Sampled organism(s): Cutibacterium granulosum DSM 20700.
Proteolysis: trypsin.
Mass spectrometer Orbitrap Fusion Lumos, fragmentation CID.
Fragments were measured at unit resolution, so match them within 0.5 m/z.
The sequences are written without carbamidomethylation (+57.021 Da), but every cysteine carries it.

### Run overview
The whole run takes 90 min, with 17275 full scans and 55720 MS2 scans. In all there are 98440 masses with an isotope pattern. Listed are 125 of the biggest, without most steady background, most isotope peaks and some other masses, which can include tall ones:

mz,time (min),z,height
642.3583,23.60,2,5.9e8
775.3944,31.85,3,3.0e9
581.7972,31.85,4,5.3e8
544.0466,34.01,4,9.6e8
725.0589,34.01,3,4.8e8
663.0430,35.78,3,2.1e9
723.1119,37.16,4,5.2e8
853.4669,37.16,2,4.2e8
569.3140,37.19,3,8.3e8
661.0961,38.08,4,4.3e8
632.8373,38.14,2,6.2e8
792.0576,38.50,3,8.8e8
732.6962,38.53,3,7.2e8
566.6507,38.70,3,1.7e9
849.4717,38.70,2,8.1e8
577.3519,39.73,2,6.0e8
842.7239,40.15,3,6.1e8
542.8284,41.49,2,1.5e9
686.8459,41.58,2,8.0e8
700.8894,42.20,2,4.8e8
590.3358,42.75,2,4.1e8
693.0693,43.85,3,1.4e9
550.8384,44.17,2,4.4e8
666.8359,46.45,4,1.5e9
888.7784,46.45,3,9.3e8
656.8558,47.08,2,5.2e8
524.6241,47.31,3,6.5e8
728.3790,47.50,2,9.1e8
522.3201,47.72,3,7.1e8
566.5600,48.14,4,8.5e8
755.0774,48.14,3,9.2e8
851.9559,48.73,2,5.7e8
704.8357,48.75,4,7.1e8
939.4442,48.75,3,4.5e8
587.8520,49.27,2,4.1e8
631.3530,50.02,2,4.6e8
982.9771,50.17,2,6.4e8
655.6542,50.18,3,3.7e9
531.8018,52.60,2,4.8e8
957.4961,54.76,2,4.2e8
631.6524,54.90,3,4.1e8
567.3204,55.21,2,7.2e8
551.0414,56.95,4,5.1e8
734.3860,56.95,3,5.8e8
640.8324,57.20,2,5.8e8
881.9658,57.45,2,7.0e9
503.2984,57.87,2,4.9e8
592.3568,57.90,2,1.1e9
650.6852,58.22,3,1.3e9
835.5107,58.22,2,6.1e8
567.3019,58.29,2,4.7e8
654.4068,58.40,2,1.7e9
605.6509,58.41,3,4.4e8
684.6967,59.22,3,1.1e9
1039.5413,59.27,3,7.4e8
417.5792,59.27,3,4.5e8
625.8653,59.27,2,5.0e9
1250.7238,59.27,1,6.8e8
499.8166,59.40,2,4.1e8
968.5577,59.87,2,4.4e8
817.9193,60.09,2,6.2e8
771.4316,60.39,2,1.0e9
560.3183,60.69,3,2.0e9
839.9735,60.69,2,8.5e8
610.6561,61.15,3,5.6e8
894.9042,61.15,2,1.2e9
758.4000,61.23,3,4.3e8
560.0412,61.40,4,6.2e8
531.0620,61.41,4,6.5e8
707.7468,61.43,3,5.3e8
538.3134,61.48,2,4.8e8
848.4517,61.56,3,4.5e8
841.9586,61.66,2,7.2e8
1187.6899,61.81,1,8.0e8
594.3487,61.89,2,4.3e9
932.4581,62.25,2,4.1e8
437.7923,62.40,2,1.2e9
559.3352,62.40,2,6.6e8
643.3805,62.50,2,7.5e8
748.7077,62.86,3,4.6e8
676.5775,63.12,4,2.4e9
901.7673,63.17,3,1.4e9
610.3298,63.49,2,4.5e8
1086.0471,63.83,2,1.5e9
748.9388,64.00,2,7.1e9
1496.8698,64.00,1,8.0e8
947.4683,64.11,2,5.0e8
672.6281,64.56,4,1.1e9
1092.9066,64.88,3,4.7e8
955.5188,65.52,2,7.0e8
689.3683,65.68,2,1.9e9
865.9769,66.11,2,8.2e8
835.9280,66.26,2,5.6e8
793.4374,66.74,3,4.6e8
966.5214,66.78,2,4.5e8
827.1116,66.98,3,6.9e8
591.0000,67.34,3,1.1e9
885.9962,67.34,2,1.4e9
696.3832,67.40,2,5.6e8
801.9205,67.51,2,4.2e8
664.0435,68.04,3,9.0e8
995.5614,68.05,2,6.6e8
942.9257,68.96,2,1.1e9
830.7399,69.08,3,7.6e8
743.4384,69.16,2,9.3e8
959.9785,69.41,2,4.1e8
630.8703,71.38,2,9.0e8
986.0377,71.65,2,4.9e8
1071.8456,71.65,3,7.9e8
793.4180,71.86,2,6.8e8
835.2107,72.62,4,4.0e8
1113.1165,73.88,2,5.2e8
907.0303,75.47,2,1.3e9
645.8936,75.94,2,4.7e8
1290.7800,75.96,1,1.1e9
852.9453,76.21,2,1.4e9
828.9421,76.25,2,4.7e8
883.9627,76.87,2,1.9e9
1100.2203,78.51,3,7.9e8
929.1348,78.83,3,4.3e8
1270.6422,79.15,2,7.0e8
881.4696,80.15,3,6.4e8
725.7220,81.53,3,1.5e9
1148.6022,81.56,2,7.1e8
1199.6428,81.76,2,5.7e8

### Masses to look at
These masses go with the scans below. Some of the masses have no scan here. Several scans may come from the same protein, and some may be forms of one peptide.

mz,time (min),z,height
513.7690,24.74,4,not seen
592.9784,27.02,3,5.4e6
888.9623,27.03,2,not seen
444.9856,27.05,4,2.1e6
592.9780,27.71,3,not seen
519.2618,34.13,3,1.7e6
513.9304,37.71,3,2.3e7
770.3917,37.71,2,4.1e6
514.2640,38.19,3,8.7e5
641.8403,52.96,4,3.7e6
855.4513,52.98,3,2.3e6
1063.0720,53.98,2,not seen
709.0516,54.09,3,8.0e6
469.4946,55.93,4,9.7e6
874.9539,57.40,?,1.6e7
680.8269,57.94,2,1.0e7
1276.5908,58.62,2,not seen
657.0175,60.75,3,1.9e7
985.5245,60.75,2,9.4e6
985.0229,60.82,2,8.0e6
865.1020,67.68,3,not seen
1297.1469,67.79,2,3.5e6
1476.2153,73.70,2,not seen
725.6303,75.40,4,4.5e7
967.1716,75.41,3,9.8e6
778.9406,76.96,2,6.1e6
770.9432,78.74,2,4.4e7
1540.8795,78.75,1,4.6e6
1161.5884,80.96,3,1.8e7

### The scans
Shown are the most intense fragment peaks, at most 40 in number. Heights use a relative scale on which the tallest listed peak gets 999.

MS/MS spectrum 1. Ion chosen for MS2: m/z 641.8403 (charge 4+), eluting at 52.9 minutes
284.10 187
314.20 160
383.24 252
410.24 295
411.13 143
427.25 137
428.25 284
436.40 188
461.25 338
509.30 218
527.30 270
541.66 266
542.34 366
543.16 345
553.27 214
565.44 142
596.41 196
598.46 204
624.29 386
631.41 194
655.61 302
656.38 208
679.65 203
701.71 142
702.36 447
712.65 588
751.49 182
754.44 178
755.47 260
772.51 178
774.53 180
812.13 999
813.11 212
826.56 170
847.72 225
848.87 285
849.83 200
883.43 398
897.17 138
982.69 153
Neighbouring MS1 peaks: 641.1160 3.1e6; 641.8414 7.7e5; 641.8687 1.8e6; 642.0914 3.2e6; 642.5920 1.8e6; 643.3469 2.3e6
Peptide matches:
- QNGPYIVVAPGFALAHARPDESVR - high
Source protein: Ascorbate-specific PTS system EIIA component (L860_07625, A0A9X5LTV5)
Peak assignments: y16^3+ (565.44), y17^3+ (598.46), y6 (702.36), b7-H2O or y14-H2O^2+ (754.44), b7 (772.51), y15^2+ (812.13), y16^2+ (847.72), y17^2+ (897.17)

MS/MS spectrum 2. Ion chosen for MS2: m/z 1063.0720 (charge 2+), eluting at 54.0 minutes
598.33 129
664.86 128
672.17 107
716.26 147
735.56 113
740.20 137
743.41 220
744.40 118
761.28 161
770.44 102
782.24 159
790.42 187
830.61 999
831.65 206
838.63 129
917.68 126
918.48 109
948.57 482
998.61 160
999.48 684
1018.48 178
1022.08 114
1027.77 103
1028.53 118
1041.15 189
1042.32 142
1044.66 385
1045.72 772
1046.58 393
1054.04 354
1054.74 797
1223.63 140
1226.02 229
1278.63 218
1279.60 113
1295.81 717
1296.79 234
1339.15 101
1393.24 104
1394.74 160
Peptide matches:
- RTALETAHTAQDVVSILSGR - high
Source protein: Ascorbate-specific PTS system EIIA component (L860_07625, A0A9X5LTV5)
Peak assignments: b6 (672.17), b7 (743.41), b7 isotope (744.40), y8 (830.61), y8 isotope (831.65), parent-H2O^2+ (1054.04), b12-NH3 (1278.63), b12-NH3 isotope (1279.60), b12 (1295.81), b12 isotope (1296.79), b13 (1394.74)

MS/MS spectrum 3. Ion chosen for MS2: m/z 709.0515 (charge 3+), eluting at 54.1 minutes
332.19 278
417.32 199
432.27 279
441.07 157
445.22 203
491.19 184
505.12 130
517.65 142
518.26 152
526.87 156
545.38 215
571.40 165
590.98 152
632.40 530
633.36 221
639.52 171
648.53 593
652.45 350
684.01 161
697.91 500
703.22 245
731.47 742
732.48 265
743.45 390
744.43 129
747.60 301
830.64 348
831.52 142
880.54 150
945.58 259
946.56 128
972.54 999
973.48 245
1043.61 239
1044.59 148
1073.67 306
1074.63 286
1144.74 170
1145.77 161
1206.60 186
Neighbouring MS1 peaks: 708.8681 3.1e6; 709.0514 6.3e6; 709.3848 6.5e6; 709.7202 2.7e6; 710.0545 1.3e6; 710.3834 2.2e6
Peptide matches:
- RTALETAHTAQDVVSILSGR - very high
Source protein: Ascorbate-specific PTS system EIIA component (L860_07625, A0A9X5LTV5)
Peak assignments: y4 (432.27), b8^2+ (441.07), b10^2+ (526.87), y5 (545.38), b5 (571.40), b11^2+ (590.98), y6 (632.40), y6 isotope (633.36), b12-H2O^2+ (639.52), b12^2+ (648.53), b13^2+ (697.91), parent-H2O^3+ (703.22), y7 (731.47), y7 isotope (732.48), b7 (743.45), b7 isotope (744.43), b14^2+ (747.60), y8 (830.64), y8 isotope (831.52), b8 (880.54), y9 (945.58), y9 isotope (946.56), y10 (1073.67), y11 (1144.74)

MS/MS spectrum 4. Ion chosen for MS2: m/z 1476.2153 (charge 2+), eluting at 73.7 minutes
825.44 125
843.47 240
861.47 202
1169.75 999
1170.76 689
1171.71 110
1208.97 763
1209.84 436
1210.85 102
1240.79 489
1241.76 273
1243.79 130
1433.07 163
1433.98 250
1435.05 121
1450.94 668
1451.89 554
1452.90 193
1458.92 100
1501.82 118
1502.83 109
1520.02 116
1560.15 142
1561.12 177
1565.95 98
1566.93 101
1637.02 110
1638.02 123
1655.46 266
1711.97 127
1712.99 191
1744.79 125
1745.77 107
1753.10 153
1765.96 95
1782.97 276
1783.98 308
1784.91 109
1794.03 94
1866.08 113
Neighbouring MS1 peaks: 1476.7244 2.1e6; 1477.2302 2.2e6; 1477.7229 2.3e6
Peptide matches:
- AEAGACTTVPELDADPIAPGDVLELGDVR - low
Source protein: Zn-dependent hydrolase (H641_06423, U1F9P3), if the peptide is right
Peak assignments: b9-H2O (843.47), b9 (861.47), y11 (1169.75), y11 isotope (1170.76), y12 (1240.79), y12 isotope (1241.76), y14-NH3 (1433.98), y14-NH3 isotope (1435.05), y14 (1450.94), y14 isotope (1451.89), b15 (1501.82), b15 isotope (1502.83), y15 (1565.95), y15 isotope (1566.93), y16 (1637.02), y16 isotope (1638.02), b17 (1711.97), b18 (1782.97), b18 isotope (1783.98)

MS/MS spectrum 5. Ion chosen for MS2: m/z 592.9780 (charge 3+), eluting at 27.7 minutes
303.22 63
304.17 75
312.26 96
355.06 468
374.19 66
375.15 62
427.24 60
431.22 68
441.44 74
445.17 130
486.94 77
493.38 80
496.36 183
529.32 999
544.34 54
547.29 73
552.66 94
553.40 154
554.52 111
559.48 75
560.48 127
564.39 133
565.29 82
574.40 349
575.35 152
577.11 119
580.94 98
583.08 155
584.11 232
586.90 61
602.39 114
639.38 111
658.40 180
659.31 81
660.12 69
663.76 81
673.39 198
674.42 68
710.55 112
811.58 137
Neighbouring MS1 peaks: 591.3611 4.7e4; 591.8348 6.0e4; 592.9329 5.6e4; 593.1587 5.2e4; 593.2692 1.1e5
Peptide matches:
- ISHLGHSCVLVEAAGAR - high
Source protein: Zn-dependent hydrolase (H641_06423, U1F9P3)
Peak assignments: y3 (303.22), y4 (374.19), y5-H2O (427.24), y5 or b12^3+ (445.17), b9^2+ (496.36), b10^2+ (552.66), y6 (574.40), y6 isotope (575.35), b11^2+ (602.39), y13^2+ (663.76), y7 (673.39), y7 isotope (674.42)

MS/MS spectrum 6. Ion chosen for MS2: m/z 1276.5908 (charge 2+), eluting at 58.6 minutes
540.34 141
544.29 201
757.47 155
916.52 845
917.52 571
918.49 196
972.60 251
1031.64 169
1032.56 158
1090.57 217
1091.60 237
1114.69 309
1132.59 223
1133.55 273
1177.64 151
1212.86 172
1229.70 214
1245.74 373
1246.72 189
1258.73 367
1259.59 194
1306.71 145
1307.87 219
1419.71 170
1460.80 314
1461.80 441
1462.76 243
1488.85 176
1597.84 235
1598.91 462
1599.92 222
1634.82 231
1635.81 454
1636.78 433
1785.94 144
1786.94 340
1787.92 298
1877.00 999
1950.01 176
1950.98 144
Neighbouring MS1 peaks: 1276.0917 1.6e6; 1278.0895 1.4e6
Peptide matches:
- GWNLMYGMHSQ[+0.9840]LTDTQFHDLR as its M+1 isotope - low
- GWNLMYGMHSQLTDTQFHDLR as its M+2 isotope - very low
- GWNLMYGMHSQLTDTQ[+0.9840]FHDLR as its M+1 isotope - very low
- GWN[+0.9840]LMYGMHSQLTDTQFHDLR as its M+1 isotope - very low
Source protein: Zn-dependent hydrolase (H641_06423, U1F9P3)
Peak assignments (first sequence): y4 (540.34), y7 (916.52), y7 isotope (917.52), y8 (1031.64), b9 (1090.57), y9 (1132.59), b10 (1177.64), y10 (1245.74), y10 isotope (1246.72), b11 (1306.71), b12 (1419.71), y12 (1461.80), y12 isotope (1462.76), y13 (1598.91), y13 isotope (1599.92), b14 (1635.81), b14 isotope (1636.78), y15 (1786.94), y15 isotope (1787.92), y16 (1950.01), y16 isotope (1950.98)

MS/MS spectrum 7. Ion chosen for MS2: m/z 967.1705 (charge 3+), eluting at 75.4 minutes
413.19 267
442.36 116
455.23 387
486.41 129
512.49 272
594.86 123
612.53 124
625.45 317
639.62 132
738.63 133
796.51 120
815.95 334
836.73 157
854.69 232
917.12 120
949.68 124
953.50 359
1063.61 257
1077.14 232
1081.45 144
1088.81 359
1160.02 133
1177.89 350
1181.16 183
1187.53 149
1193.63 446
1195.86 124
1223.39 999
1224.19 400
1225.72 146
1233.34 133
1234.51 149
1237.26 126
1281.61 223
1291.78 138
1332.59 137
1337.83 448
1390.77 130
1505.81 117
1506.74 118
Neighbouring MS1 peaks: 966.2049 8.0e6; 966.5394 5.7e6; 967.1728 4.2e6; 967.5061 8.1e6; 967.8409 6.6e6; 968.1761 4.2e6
Peptide matches:
- ILIDPGDGSQAWHDLTDLDVILVTHR - high
Source protein: Zn-dependent hydrolase (H641_06423, U1F9P3)
Peak assignments: y3 (413.19), b4 (455.23), y4 (512.49), y5 (625.45), y6 (738.63), y22^3+ (815.95), y15^2+ (917.12), b20^2+ (1081.45), y19^2+ (1088.81), y22^2+ (1223.39), a12 (1225.72), y11 (1281.61), b13 (1390.77), b14 (1505.81), b14 isotope (1506.74)

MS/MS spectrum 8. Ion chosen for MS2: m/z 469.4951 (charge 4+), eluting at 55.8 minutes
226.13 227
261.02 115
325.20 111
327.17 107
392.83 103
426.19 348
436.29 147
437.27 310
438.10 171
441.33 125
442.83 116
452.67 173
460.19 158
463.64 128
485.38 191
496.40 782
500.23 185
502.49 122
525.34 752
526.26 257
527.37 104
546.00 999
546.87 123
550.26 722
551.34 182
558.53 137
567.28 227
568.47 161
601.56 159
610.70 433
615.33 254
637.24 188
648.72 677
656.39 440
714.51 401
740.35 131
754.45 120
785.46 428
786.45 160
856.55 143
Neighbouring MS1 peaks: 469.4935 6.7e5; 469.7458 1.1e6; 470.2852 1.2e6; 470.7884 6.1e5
Peptide matches: no reliable match

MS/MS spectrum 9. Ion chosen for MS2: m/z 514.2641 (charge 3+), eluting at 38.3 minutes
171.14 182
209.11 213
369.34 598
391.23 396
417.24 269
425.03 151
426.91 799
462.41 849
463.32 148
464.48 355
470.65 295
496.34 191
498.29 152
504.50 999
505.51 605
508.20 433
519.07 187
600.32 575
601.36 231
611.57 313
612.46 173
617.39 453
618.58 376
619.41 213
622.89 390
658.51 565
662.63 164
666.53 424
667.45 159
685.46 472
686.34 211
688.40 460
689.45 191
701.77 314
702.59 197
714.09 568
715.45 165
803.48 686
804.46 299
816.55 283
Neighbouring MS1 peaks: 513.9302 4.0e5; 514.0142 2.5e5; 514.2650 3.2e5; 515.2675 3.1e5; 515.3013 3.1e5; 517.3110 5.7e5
Peptide matches:
- HAFMIHDALLSER as its M+1 isotope - very high
Source protein: Zn-dependent hydrolase (H641_06423, U1F9P3)
Peak assignments: b2 (209.11), b6^2+ (369.34), y3 (391.23), b7^2+ (426.91), b8^2+ (462.41), y8^2+ (470.65), y4 (504.50), parent-H2O^3+ (508.20), b9^2+ (519.07), b5 (600.32), b5 isotope (601.36), y5 (617.39), y11^2+ (666.53), y6 (688.40), y6 isotope (689.45), y12^2+ (701.77), y7 (803.48), y7 isotope (804.46)

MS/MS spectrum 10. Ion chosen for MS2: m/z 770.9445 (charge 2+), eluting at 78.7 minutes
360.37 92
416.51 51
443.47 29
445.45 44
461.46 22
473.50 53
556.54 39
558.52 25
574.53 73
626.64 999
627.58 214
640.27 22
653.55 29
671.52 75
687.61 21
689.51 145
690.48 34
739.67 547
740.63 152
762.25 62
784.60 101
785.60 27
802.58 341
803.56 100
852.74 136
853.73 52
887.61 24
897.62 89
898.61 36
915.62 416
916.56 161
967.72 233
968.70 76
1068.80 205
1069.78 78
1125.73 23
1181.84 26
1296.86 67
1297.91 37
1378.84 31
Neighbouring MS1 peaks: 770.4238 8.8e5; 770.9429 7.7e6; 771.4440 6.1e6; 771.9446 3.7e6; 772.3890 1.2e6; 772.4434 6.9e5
Peptide matches:
- MIDLTDILPLGAIR - very high
Source protein: Ascorbate-specific PTS system EIIA component (L860_07625, A0A9X5LTV5)
Peak assignments: b3 (360.37), y4 (416.51), a4 (445.45), b4 (473.50), b5-H2O (556.54), b5 (574.53), y6 (626.64), y6 isotope (627.58), b6-H2O (671.52), b6 (689.51), b6 isotope (690.48), y7 (739.67), y7 isotope (740.63), parent-H2O^2+ (762.25), b7-H2O (784.60), b7 (802.58), b7 isotope (803.56), y8 (852.74), y8 isotope (853.73), a8 (887.61), b8-H2O (897.62), b8-H2O isotope (898.61), b8 (915.62), b8 isotope (916.56), y9 (967.72), y9 isotope (968.70), y10 (1068.80), y10 isotope (1069.78), b10 (1125.73), y11 (1181.84), y12 (1296.86), y12 isotope (1297.91)

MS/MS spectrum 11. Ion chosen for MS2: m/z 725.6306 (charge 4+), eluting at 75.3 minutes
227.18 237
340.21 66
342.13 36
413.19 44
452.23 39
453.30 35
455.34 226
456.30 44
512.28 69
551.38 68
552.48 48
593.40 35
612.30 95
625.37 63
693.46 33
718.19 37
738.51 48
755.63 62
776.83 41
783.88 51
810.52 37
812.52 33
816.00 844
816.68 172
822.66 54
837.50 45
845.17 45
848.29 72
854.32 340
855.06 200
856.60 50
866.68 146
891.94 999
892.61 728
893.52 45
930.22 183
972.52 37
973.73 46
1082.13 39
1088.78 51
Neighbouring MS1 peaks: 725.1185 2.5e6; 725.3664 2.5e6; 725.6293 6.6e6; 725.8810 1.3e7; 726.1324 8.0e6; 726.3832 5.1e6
The same neutral mass as scan 7, at another charge and at about the same time. Recurring here: scan 7's b4, y3, y4, y5, y6, y19^2+ and y22^3+.
Peptide matches:
- ILIDPGDGSQAWHDLTDLDVILVTHR - high
Source protein: Zn-dependent hydrolase (H641_06423, U1F9P3)
Peak assignments: b2 (227.18), b3 (340.21), y3 (413.19), b4 (455.34), b4 isotope (456.30), y4 (512.28), y5 (625.37), y6 (738.51), y13^2+ (755.63), y22^3+ (816.00), y7 (837.50), y23^3+ (854.32), y24^3+ (891.94), y19^2+ (1088.78)

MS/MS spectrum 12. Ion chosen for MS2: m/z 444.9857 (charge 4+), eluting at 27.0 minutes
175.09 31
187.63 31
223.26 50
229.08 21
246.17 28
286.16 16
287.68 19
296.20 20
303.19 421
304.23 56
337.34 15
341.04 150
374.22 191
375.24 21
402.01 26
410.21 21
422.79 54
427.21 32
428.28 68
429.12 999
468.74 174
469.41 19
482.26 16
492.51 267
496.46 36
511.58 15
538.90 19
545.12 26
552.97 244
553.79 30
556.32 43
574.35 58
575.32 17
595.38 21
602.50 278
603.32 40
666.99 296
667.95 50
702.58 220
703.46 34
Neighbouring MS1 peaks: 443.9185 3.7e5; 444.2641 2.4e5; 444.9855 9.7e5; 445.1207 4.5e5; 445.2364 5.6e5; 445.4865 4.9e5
The same neutral mass as scan 5, at another charge. Recurring here: scan 5's b9^2+, b10^2+, b11^2+, y3, y4 and y6.
Peptide matches:
- ISHLGHSCVLVEAAGAR - very high
Source protein: Zn-dependent hydrolase (H641_06423, U1F9P3)
Peak assignments: y1 (175.09), y4^2+ (187.63), y5^2+ (223.26), y2 (246.17), y3 (303.19), y4 (374.22), y4 isotope (375.24), y5-H2O (427.21), y5-NH3 (428.28), b13^3+ (468.74), b14^3+ (492.51), b9^2+ (496.46), b10^2+ (552.97), y6-H2O (556.32), y6 (574.35), y6 isotope (575.32), b11^2+ (602.50), b12^2+ (666.99), b13^2+ (702.58)

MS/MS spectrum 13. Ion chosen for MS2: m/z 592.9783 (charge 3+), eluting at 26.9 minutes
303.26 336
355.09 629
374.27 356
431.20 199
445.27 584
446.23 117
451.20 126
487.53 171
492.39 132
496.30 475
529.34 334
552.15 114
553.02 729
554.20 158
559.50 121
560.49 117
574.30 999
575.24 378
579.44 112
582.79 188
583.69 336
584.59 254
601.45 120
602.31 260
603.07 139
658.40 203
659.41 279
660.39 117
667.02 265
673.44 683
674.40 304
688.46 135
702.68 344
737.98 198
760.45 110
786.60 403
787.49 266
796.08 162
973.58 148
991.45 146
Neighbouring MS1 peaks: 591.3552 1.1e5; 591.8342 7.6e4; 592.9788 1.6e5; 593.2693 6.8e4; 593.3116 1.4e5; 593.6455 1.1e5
The same neutral mass as scan 12, at another charge and at about the same time. Recurring here: that scan's b10^2+, b11^2+, b12^2+, b13^2+, b14^3+, y3, y4 and y6.
Peptide matches:
- ISHLGHSCVLVEAAGAR - very high
Source protein: Zn-dependent hydrolase (H641_06423, U1F9P3)
Peak assignments: y3 (303.26), y4 (374.27), y5 (445.27), y5 isotope (446.23), b4 (451.20), b9-H2O^2+ (487.53), b14^3+ (492.39), b9^2+ (496.30), b10^2+ (553.02), y6 (574.30), y6 isotope (575.24), b11^2+ (602.31), b12^2+ (667.02), y7 (673.44), y7 isotope (674.40), b13^2+ (702.68), b14^2+ (737.98), y8 (786.60), y8 isotope (787.49), b9 (991.45)

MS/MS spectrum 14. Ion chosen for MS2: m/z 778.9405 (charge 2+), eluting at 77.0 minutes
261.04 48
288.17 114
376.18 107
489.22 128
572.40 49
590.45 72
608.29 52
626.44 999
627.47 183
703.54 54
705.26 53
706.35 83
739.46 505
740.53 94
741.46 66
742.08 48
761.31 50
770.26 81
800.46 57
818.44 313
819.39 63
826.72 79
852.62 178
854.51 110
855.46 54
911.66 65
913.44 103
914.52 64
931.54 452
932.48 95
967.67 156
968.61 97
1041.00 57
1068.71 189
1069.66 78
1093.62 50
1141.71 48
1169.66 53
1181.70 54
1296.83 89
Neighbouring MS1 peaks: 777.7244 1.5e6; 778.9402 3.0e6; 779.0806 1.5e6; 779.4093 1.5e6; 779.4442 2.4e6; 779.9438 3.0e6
Compared with scan 10, the neutral mass is about 15.99 Da heavier. Recurring here: that scan's y6, y7, y8, y9, y10 and y12. Moved by the same mass: that scan's b3 to 376.18, b4 to 489.22, b5 to 590.45, b6 to 705.26, b7 to 818.44.
Peptide matches:
- M[+15.9949]IDLTDILPLGAIR - very high
Source protein: Ascorbate-specific PTS system EIIA component (L860_07625, A0A9X5LTV5)
Peak assignments: b2 (261.04), y2 (288.17), b3 (376.18), b4 (489.22), b5-H2O (572.40), b5 (590.45), y6 (626.44), y6 isotope (627.47), b6 (705.26), y7 (739.46), y7 isotope (740.53), parent-H2O^2+ (770.26), b7-H2O (800.46), b7 (818.44), b7 isotope (819.39), y8 (852.62), b8-H2O (913.44), b8 (931.54), b8 isotope (932.48), y9 (967.67), y9 isotope (968.61), y10 (1068.71), y10 isotope (1069.66), b10 (1141.71), y12 (1296.83)

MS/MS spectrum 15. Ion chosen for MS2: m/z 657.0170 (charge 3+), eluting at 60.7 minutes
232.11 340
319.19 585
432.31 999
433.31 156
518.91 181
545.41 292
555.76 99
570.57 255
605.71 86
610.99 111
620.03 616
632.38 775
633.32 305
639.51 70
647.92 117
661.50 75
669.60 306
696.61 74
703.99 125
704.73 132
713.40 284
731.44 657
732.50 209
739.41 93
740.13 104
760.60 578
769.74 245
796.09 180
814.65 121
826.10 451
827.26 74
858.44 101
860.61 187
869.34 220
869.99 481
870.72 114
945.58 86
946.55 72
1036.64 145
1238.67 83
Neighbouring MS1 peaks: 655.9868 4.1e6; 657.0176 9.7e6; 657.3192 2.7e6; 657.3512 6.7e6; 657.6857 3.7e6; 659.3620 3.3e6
Compared with scan 3, the neutral mass is about 156.10 Da lighter. Recurring here: that scan's y4, y5, y6, y7 and y9. Moved by the same mass, divided by the ion's charge: scan 3's b12^2+ to 570.57 (b11^2+ here), b13^2+ to 620.03 (b12^2+ here), b14^2+ to 669.60 (b13^2+ here).
Peptide matches:
- TALETAHTAQDVVSILSGR - high
Source protein: Ascorbate-specific PTS system EIIA component (L860_07625, A0A9X5LTV5)
Peak assignments: y2 (232.11), y3 (319.19), y4 (432.31), y4 isotope (433.31), y5 (545.41), b11^2+ (570.57), b12-H2O^2+ (610.99), b12^2+ (620.03), y6 (632.38), y6 isotope (633.32), b13^2+ (669.60), b14-H2O^2+ (703.99), y7 (731.44), y7 isotope (732.50), b15-H2O^2+ (760.60), b15^2+ (769.74), b16^2+ (826.10), b17-H2O^2+ (860.61), b17^2+ (869.34), y9 (945.58), b12 (1238.67)

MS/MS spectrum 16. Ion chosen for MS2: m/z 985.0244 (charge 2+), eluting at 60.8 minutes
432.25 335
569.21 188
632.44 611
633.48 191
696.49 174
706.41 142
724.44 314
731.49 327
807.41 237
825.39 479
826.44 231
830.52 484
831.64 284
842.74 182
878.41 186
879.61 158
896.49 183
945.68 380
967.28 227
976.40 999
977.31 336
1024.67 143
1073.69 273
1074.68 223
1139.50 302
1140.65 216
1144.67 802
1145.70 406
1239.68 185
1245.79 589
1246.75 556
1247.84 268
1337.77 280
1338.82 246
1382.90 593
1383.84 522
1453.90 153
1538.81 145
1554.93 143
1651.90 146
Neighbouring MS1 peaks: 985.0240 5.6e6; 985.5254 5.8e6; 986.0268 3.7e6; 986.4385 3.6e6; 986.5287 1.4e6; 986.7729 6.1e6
Same neutral mass as scan 15, in a different charge state and at about the same time. The peaks in common include scan 15's y4, y6, y7 and y9.
Peptide matches:
- TALETAHTAQDVVSILSGR - very high
Source protein: Ascorbate-specific PTS system EIIA component (L860_07625, A0A9X5LTV5)
Peak assignments: y4 (432.25), y6 (632.44), y6 isotope (633.48), a7 (696.49), b7-H2O (706.41), b7 (724.44), y7 (731.49), b8-H2O (807.41), b8 (825.39), b8 isotope (826.44), y8 (830.52), y8 isotope (831.64), y16^2+ (842.74), b9-H2O (878.41), b9 (896.49), y9 (945.68), parent-H2O^2+ (976.40), b10 (1024.67), y10 (1073.69), y10 isotope (1074.68), b11 (1139.50), b11 isotope (1140.65), y11 (1144.67), y11 isotope (1145.70), y12 (1245.79), y12 isotope (1246.75), b13 (1337.77), b13 isotope (1338.82), y13 (1382.90), y13 isotope (1383.84), y14 (1453.90), y15 (1554.93)

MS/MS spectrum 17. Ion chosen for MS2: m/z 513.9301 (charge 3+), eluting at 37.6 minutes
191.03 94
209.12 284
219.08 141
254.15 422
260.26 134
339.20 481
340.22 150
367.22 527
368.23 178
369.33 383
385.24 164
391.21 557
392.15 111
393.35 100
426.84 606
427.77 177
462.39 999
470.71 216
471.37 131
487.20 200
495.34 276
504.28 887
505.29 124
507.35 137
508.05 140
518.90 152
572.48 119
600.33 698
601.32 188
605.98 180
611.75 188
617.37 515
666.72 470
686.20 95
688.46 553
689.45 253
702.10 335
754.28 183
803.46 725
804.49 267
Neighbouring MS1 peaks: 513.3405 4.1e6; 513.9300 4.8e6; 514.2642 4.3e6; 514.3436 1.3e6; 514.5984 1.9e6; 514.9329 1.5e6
Peptide matches:
- HAFMIHDALLSER - very high
Source protein: Zn-dependent hydrolase (H641_06423, U1F9P3)
Peak assignments: b2-H2O (191.03), b2 (209.12), b6^2+ (369.33), y3 (391.21), y3 isotope (392.15), b7^2+ (426.84), b8^2+ (462.39), y8^2+ (470.71), b4 (487.20), y4 (504.28), y4 isotope (505.29), parent-H2O^3+ (508.05), b9^2+ (518.90), b5 (600.33), b5 isotope (601.32), y5 (617.37), y11^2+ (666.72), y6 (688.46), y6 isotope (689.45), y12^2+ (702.10), y7 (803.46), y7 isotope (804.49)

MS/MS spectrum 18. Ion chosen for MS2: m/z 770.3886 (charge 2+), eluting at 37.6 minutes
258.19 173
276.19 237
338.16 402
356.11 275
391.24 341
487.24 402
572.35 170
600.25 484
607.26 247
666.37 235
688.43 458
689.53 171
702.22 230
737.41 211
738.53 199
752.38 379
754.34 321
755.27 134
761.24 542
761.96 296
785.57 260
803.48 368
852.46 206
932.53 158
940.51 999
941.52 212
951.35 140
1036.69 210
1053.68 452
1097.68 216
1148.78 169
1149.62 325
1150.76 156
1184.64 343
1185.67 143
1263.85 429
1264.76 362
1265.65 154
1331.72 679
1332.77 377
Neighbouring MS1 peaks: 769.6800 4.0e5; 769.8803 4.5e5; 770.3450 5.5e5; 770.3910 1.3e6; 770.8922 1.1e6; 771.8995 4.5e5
The same neutral mass as scan 17, at another charge and at about the same time. The peaks in common include that scan's b4, b5, y3, y6, y7, y11^2+ and y12^2+.
Peptide matches:
- HAFMIHDALLSER - very high
Source protein: Zn-dependent hydrolase (H641_06423, U1F9P3)
Peak assignments: b3-H2O (338.16), b3 (356.11), y3 (391.24), b4 (487.24), a5 (572.35), b5 (600.25), y11^2+ (666.37), y6 (688.43), y6 isotope (689.53), y12^2+ (702.22), b6 (737.41), parent-H2O^2+ (761.24), y7 (803.48), b7 (852.46), y8 (940.51), y8 isotope (941.52), y9 (1053.68), b10 (1149.62), b10 isotope (1150.76), y10 (1184.64), y10 isotope (1185.67), y11 (1331.72), y11 isotope (1332.77)

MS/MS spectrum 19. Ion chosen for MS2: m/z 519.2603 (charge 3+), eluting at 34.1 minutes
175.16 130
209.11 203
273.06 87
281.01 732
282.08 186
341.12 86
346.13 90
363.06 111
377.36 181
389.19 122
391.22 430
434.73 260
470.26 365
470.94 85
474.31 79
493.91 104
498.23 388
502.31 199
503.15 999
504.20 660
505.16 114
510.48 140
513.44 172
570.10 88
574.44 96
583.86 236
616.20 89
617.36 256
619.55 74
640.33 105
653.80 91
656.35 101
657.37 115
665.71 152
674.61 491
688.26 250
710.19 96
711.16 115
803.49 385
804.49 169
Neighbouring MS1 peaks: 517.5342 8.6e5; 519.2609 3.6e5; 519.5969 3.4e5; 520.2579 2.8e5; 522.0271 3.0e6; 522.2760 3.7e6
Compared with scan 17, the neutral mass is about 15.99 Da heavier. Shared peaks include that scan's b2, y3, y5, y6, y7 and y8^2+. Shifted by that mass, divided by the ion's charge: scan 17's b4 to 503.15, b5 to 616.20, b6^2+ to 377.36, b7^2+ to 434.73, b8^2+ to 470.26.
Peptide matches:
- HAFM[+15.9949]IHDALLSER - very high
Source protein: Zn-dependent hydrolase (H641_06423, U1F9P3)
Peak assignments: y1 (175.16), b2 (209.11), b6^2+ (377.36), y3 (391.22), b7^2+ (434.73), b8^2+ (470.26), y8^2+ (470.94), b4 (503.15), parent-H2O^3+ (513.44), b10-H2O^2+ (574.44), b5 (616.20), y5 (617.36), y11^2+ (674.61), y6 (688.26), y12^2+ (710.19), y7 (803.49), y7 isotope (804.49)

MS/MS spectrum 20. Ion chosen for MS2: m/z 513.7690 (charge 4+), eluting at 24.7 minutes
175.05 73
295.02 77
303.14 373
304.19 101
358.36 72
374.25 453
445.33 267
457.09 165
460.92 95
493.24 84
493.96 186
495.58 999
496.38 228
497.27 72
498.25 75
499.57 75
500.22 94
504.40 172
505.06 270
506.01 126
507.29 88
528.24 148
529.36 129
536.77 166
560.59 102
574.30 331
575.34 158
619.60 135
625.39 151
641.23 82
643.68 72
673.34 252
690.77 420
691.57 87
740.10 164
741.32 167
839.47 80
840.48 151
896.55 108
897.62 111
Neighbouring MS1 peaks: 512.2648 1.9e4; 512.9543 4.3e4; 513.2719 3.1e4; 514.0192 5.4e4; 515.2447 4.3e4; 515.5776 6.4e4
Relative to scan 12, the neutral mass is about 275.13 Da heavier. Recurring here: that scan's y1, y3, y4 and y6. Shifted by that mass, divided by the ion's charge: that scan's b10^2+ to 690.77 (b12^2+ here), b11^2+ to 740.10 (b13^2+ here), b13^3+ to 560.59 (b15^3+ here).
Peptide matches:
- M[+15.9949]KISHLGHSCVLVEAAGAR - high
Source protein: Zn-dependent hydrolase (H641_06423, U1F9P3)
Peak assignments: y1 (175.05), y3 (303.14), y4 (374.25), y5 (445.33), b8^2+ or b12^3+ (460.92), b9^2+ (504.40), b14^3+ (536.77), b15^3+ (560.59), y6 (574.30), y6 isotope (575.34), y7 (673.34), b12^2+ (690.77), b13^2+ (740.10)

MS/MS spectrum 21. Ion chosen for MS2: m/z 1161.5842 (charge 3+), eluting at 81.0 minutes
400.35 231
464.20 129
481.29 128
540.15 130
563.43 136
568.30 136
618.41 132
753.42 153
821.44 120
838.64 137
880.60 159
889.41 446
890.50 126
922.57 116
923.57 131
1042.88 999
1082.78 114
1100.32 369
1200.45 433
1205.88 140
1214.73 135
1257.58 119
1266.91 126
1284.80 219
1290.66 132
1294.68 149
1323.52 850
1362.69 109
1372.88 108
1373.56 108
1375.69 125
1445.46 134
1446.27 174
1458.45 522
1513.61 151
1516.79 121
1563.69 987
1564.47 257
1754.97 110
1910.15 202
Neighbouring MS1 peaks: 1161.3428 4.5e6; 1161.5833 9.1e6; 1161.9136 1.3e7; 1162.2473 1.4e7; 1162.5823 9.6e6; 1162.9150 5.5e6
Peptide matches:
- DLEPIGNVGYLIGEGLGTILYHPGDELDEMPR - high
Source protein: Zn-dependent hydrolase (H641_06423, U1F9P3)
Peak assignments: b5 (568.30), b8 (838.64), y7 (889.41), y7 isotope (890.50), y29^3+ (1042.88), y20^2+ (1100.32), b12 (1284.80), y23^2+ (1294.68), y24^2+ (1323.52), y25^2+ (1372.88), y27^2+ or y12 (1458.45), y29^2+ (1563.69)

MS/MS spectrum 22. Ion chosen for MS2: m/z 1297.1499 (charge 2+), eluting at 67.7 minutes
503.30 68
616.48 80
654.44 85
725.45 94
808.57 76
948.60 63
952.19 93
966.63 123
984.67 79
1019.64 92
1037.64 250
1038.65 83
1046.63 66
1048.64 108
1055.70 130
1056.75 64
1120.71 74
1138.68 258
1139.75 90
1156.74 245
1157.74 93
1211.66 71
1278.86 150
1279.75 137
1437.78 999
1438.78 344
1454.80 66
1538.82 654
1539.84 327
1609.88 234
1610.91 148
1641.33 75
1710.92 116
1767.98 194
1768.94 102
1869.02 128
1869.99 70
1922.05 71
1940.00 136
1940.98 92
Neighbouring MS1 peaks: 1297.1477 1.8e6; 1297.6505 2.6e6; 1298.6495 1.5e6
Peptide matches:
- AAGELLVATGTATPEYTEAMIDNVR - very high
Source protein: Ascorbate-specific PTS system EIIA component (L860_07625, A0A9X5LTV5)
Peak assignments: y4 (503.30), y5 (616.48), b7 (654.44), b8 (725.45), b9-H2O (808.57), b11-H2O (966.63), b11 (984.67), b12-H2O (1037.64), b12-H2O isotope (1038.65), y9 (1048.64), b12 (1055.70), b12 isotope (1056.75), b13-H2O (1138.68), b13-H2O isotope (1139.75), b13 (1156.74), b13 isotope (1157.74), y10 (1211.66), y12 (1437.78), y12 isotope (1438.78), y13 (1538.82), y13 isotope (1539.84), y14 (1609.88), y14 isotope (1610.91), y15 (1710.92), y16 (1767.98), y16 isotope (1768.94), y17 (1869.02), y17 isotope (1869.99), y18-H2O (1922.05), y18 (1940.00), y18 isotope (1940.98)

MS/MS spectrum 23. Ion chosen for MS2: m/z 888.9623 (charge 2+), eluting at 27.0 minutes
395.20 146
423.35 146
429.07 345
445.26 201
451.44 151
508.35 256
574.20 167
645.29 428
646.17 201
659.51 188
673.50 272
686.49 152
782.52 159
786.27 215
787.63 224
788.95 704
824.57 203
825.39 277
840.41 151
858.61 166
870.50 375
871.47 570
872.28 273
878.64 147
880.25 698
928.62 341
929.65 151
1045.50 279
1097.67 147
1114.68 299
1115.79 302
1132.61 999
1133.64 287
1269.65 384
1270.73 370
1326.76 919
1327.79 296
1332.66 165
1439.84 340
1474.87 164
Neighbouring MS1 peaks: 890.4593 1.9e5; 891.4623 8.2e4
The same neutral mass as scan 13, at another charge and at about the same time. Shared peaks include that scan's b4, y5, y6, y7 and y8.
Peptide matches:
- ISHLGHSCVLVEAAGAR - very high
Source protein: Zn-dependent hydrolase (H641_06423, U1F9P3)
Peak assignments: a4 (423.35), y5 (445.26), b4 (451.44), b5 (508.35), y6 (574.20), b6 (645.29), b6 isotope (646.17), y7 (673.50), y8 (786.27), y15^2+ (788.95), parent-H2O^2+ (880.25), y10 (1045.50), y11-H2O (1114.68), y11 (1132.61), y11 isotope (1133.64), y12 (1269.65), y12 isotope (1270.73), y13 (1326.76), y13 isotope (1327.79), b12 (1332.66), y14 (1439.84), b14 (1474.87)

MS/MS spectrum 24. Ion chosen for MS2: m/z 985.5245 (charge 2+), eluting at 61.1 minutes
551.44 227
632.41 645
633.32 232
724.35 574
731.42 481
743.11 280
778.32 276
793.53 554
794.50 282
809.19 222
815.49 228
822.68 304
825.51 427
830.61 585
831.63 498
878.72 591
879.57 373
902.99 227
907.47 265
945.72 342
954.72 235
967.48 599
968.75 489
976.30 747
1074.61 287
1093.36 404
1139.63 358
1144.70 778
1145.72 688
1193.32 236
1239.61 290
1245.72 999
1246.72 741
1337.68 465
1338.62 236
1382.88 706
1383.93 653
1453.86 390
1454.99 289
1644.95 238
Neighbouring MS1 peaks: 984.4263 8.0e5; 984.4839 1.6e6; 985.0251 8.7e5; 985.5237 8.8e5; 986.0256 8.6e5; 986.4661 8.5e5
Peptide matches:
- TALETAHTAQDVVSILSGR as its M+1 isotope - high
Source protein: Ascorbate-specific PTS system EIIA component (L860_07625, A0A9X5LTV5)
Peak assignments: y6 (632.41), y6 isotope (633.32), b7 (724.35), y7 (731.42), y15^2+ (778.32), b8 (825.51), y8 (830.61), y9 (945.72), parent-H2O^2+ (976.30), b11 (1139.63), y11 (1144.70), y11 isotope (1145.72), y12 (1245.72), y12 isotope (1246.72), b13 (1337.68), b13 isotope (1338.62), y13 (1382.88), y13 isotope (1383.93), y14 (1453.86), y14 isotope (1454.99)

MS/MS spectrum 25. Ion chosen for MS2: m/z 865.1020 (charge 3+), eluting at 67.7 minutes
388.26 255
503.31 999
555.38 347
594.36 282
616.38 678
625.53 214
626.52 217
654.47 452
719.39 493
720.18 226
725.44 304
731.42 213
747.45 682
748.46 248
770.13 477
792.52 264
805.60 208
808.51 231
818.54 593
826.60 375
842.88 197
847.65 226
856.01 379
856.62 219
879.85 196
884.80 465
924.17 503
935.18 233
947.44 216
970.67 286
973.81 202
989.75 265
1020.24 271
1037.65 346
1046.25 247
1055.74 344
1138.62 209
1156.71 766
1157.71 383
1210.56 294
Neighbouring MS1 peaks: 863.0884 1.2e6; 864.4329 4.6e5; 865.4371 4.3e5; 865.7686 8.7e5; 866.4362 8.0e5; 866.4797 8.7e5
The same neutral mass as scan 22, in a different charge state and at about the same time. Shared peaks include that scan's b7, b8, b12, b13, y4 and y5.
Peptide matches:
- AAGELLVATGTATPEYTEAMIDNVR - very high
Source protein: Ascorbate-specific PTS system EIIA component (L860_07625, A0A9X5LTV5)
Peak assignments: y3 (388.26), y4 (503.31), b6 (555.38), y5 (616.38), b7 (654.47), y12^2+ (719.39), b8 (725.44), y6 (747.45), y6 isotope (748.46), y13^2+ (770.13), y14^2+ (805.60), b9-H2O (808.51), y7 (818.54), b9 (826.60), y15^2+ (856.01), y16^2+ (884.80), b19^2+ (924.17), y17^2+ (935.18), y8 (947.44), y18^2+ (970.67), b20^2+ (989.75), y19^2+ (1020.24), b21^2+ (1046.25), b12 (1055.74), b13-H2O (1138.62), b13 (1156.71), b13 isotope (1157.71), b24^2+ (1210.56)

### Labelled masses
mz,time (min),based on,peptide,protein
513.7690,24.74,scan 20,M[+15.9949]KISHLGHSCVLVEAAGAR,Zn-dependent hydrolase (U1F9P3)
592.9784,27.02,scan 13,ISHLGHSCVLVEAAGAR,Zn-dependent hydrolase (U1F9P3)
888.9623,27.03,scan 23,ISHLGHSCVLVEAAGAR,Zn-dependent hydrolase (U1F9P3)
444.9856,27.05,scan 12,ISHLGHSCVLVEAAGAR,Zn-dependent hydrolase (U1F9P3)
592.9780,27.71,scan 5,ISHLGHSCVLVEAAGAR,Zn-dependent hydrolase (U1F9P3)
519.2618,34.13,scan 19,HAFM[+15.9949]IHDALLSER,Zn-dependent hydrolase (U1F9P3)
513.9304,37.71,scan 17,HAFMIHDALLSER,Zn-dependent hydrolase (U1F9P3)
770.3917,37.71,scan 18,HAFMIHDALLSER,Zn-dependent hydrolase (U1F9P3)
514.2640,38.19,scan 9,HAFMIHDALLSER as its M+1 isotope,Zn-dependent hydrolase (U1F9P3)
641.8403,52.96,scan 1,QNGPYIVVAPGFALAHARPDESVR,Ascorbate-specific PTS system EIIA component (A0A9X5LTV5)
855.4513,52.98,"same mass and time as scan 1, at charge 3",QNGPYIVVAPGFALAHARPDESVR,Ascorbate-specific PTS system EIIA component (A0A9X5LTV5)
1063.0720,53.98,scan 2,RTALETAHTAQDVVSILSGR,Ascorbate-specific PTS system EIIA component (A0A9X5LTV5)
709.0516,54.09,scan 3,RTALETAHTAQDVVSILSGR,Ascorbate-specific PTS system EIIA component (A0A9X5LTV5)
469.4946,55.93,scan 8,unlabelled,-
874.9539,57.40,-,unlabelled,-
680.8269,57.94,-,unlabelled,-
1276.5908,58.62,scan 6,GWNLMYGMHSQ[+0.9840]LTDTQFHDLR as its M+1 isotope (uncertain),Zn-dependent hydrolase (U1F9P3)
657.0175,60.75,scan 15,TALETAHTAQDVVSILSGR,Ascorbate-specific PTS system EIIA component (A0A9X5LTV5)
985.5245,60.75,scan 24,TALETAHTAQDVVSILSGR as its M+1 isotope,Ascorbate-specific PTS system EIIA component (A0A9X5LTV5)
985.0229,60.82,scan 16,TALETAHTAQDVVSILSGR,Ascorbate-specific PTS system EIIA component (A0A9X5LTV5)
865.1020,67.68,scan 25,AAGELLVATGTATPEYTEAMIDNVR,Ascorbate-specific PTS system EIIA component (A0A9X5LTV5)
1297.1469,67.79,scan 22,AAGELLVATGTATPEYTEAMIDNVR,Ascorbate-specific PTS system EIIA component (A0A9X5LTV5)
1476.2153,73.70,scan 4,AEAGACTTVPELDADPIAPGDVLELGDVR (uncertain),"Zn-dependent hydrolase (U1F9P3), if the peptide is right"
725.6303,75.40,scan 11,ILIDPGDGSQAWHDLTDLDVILVTHR,Zn-dependent hydrolase (U1F9P3)
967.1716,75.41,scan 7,ILIDPGDGSQAWHDLTDLDVILVTHR,Zn-dependent hydrolase (U1F9P3)
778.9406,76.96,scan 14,M[+15.9949]IDLTDILPLGAIR,Ascorbate-specific PTS system EIIA component (A0A9X5LTV5)
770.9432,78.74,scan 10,MIDLTDILPLGAIR,Ascorbate-specific PTS system EIIA component (A0A9X5LTV5)
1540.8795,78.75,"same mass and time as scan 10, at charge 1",MIDLTDILPLGAIR,Ascorbate-specific PTS system EIIA component (A0A9X5LTV5)
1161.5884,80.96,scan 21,DLEPIGNVGYLIGEGLGTILYHPGDELDEMPR,Zn-dependent hydrolase (U1F9P3)

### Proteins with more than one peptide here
- Scans 1, 2, 3, 10, 14, 15, 16, 22, 24 and 25: 5 peptides of Ascorbate-specific PTS system EIIA component (L860_07625, A0A9X5LTV5). These scans cover residues 1-14, 28-76 and 130-149 of its 260 residues.
- Scans 5, 6, 7, 9, 11, 12, 13, 17, 18, 19, 20, 21 and 23: 6 peptides of Zn-dependent hydrolase (H641_06423, U1F9P3). These scans cover residues 1-45, 111-142 and 172-205 of its 215 residues. Scan 4 may belong here too.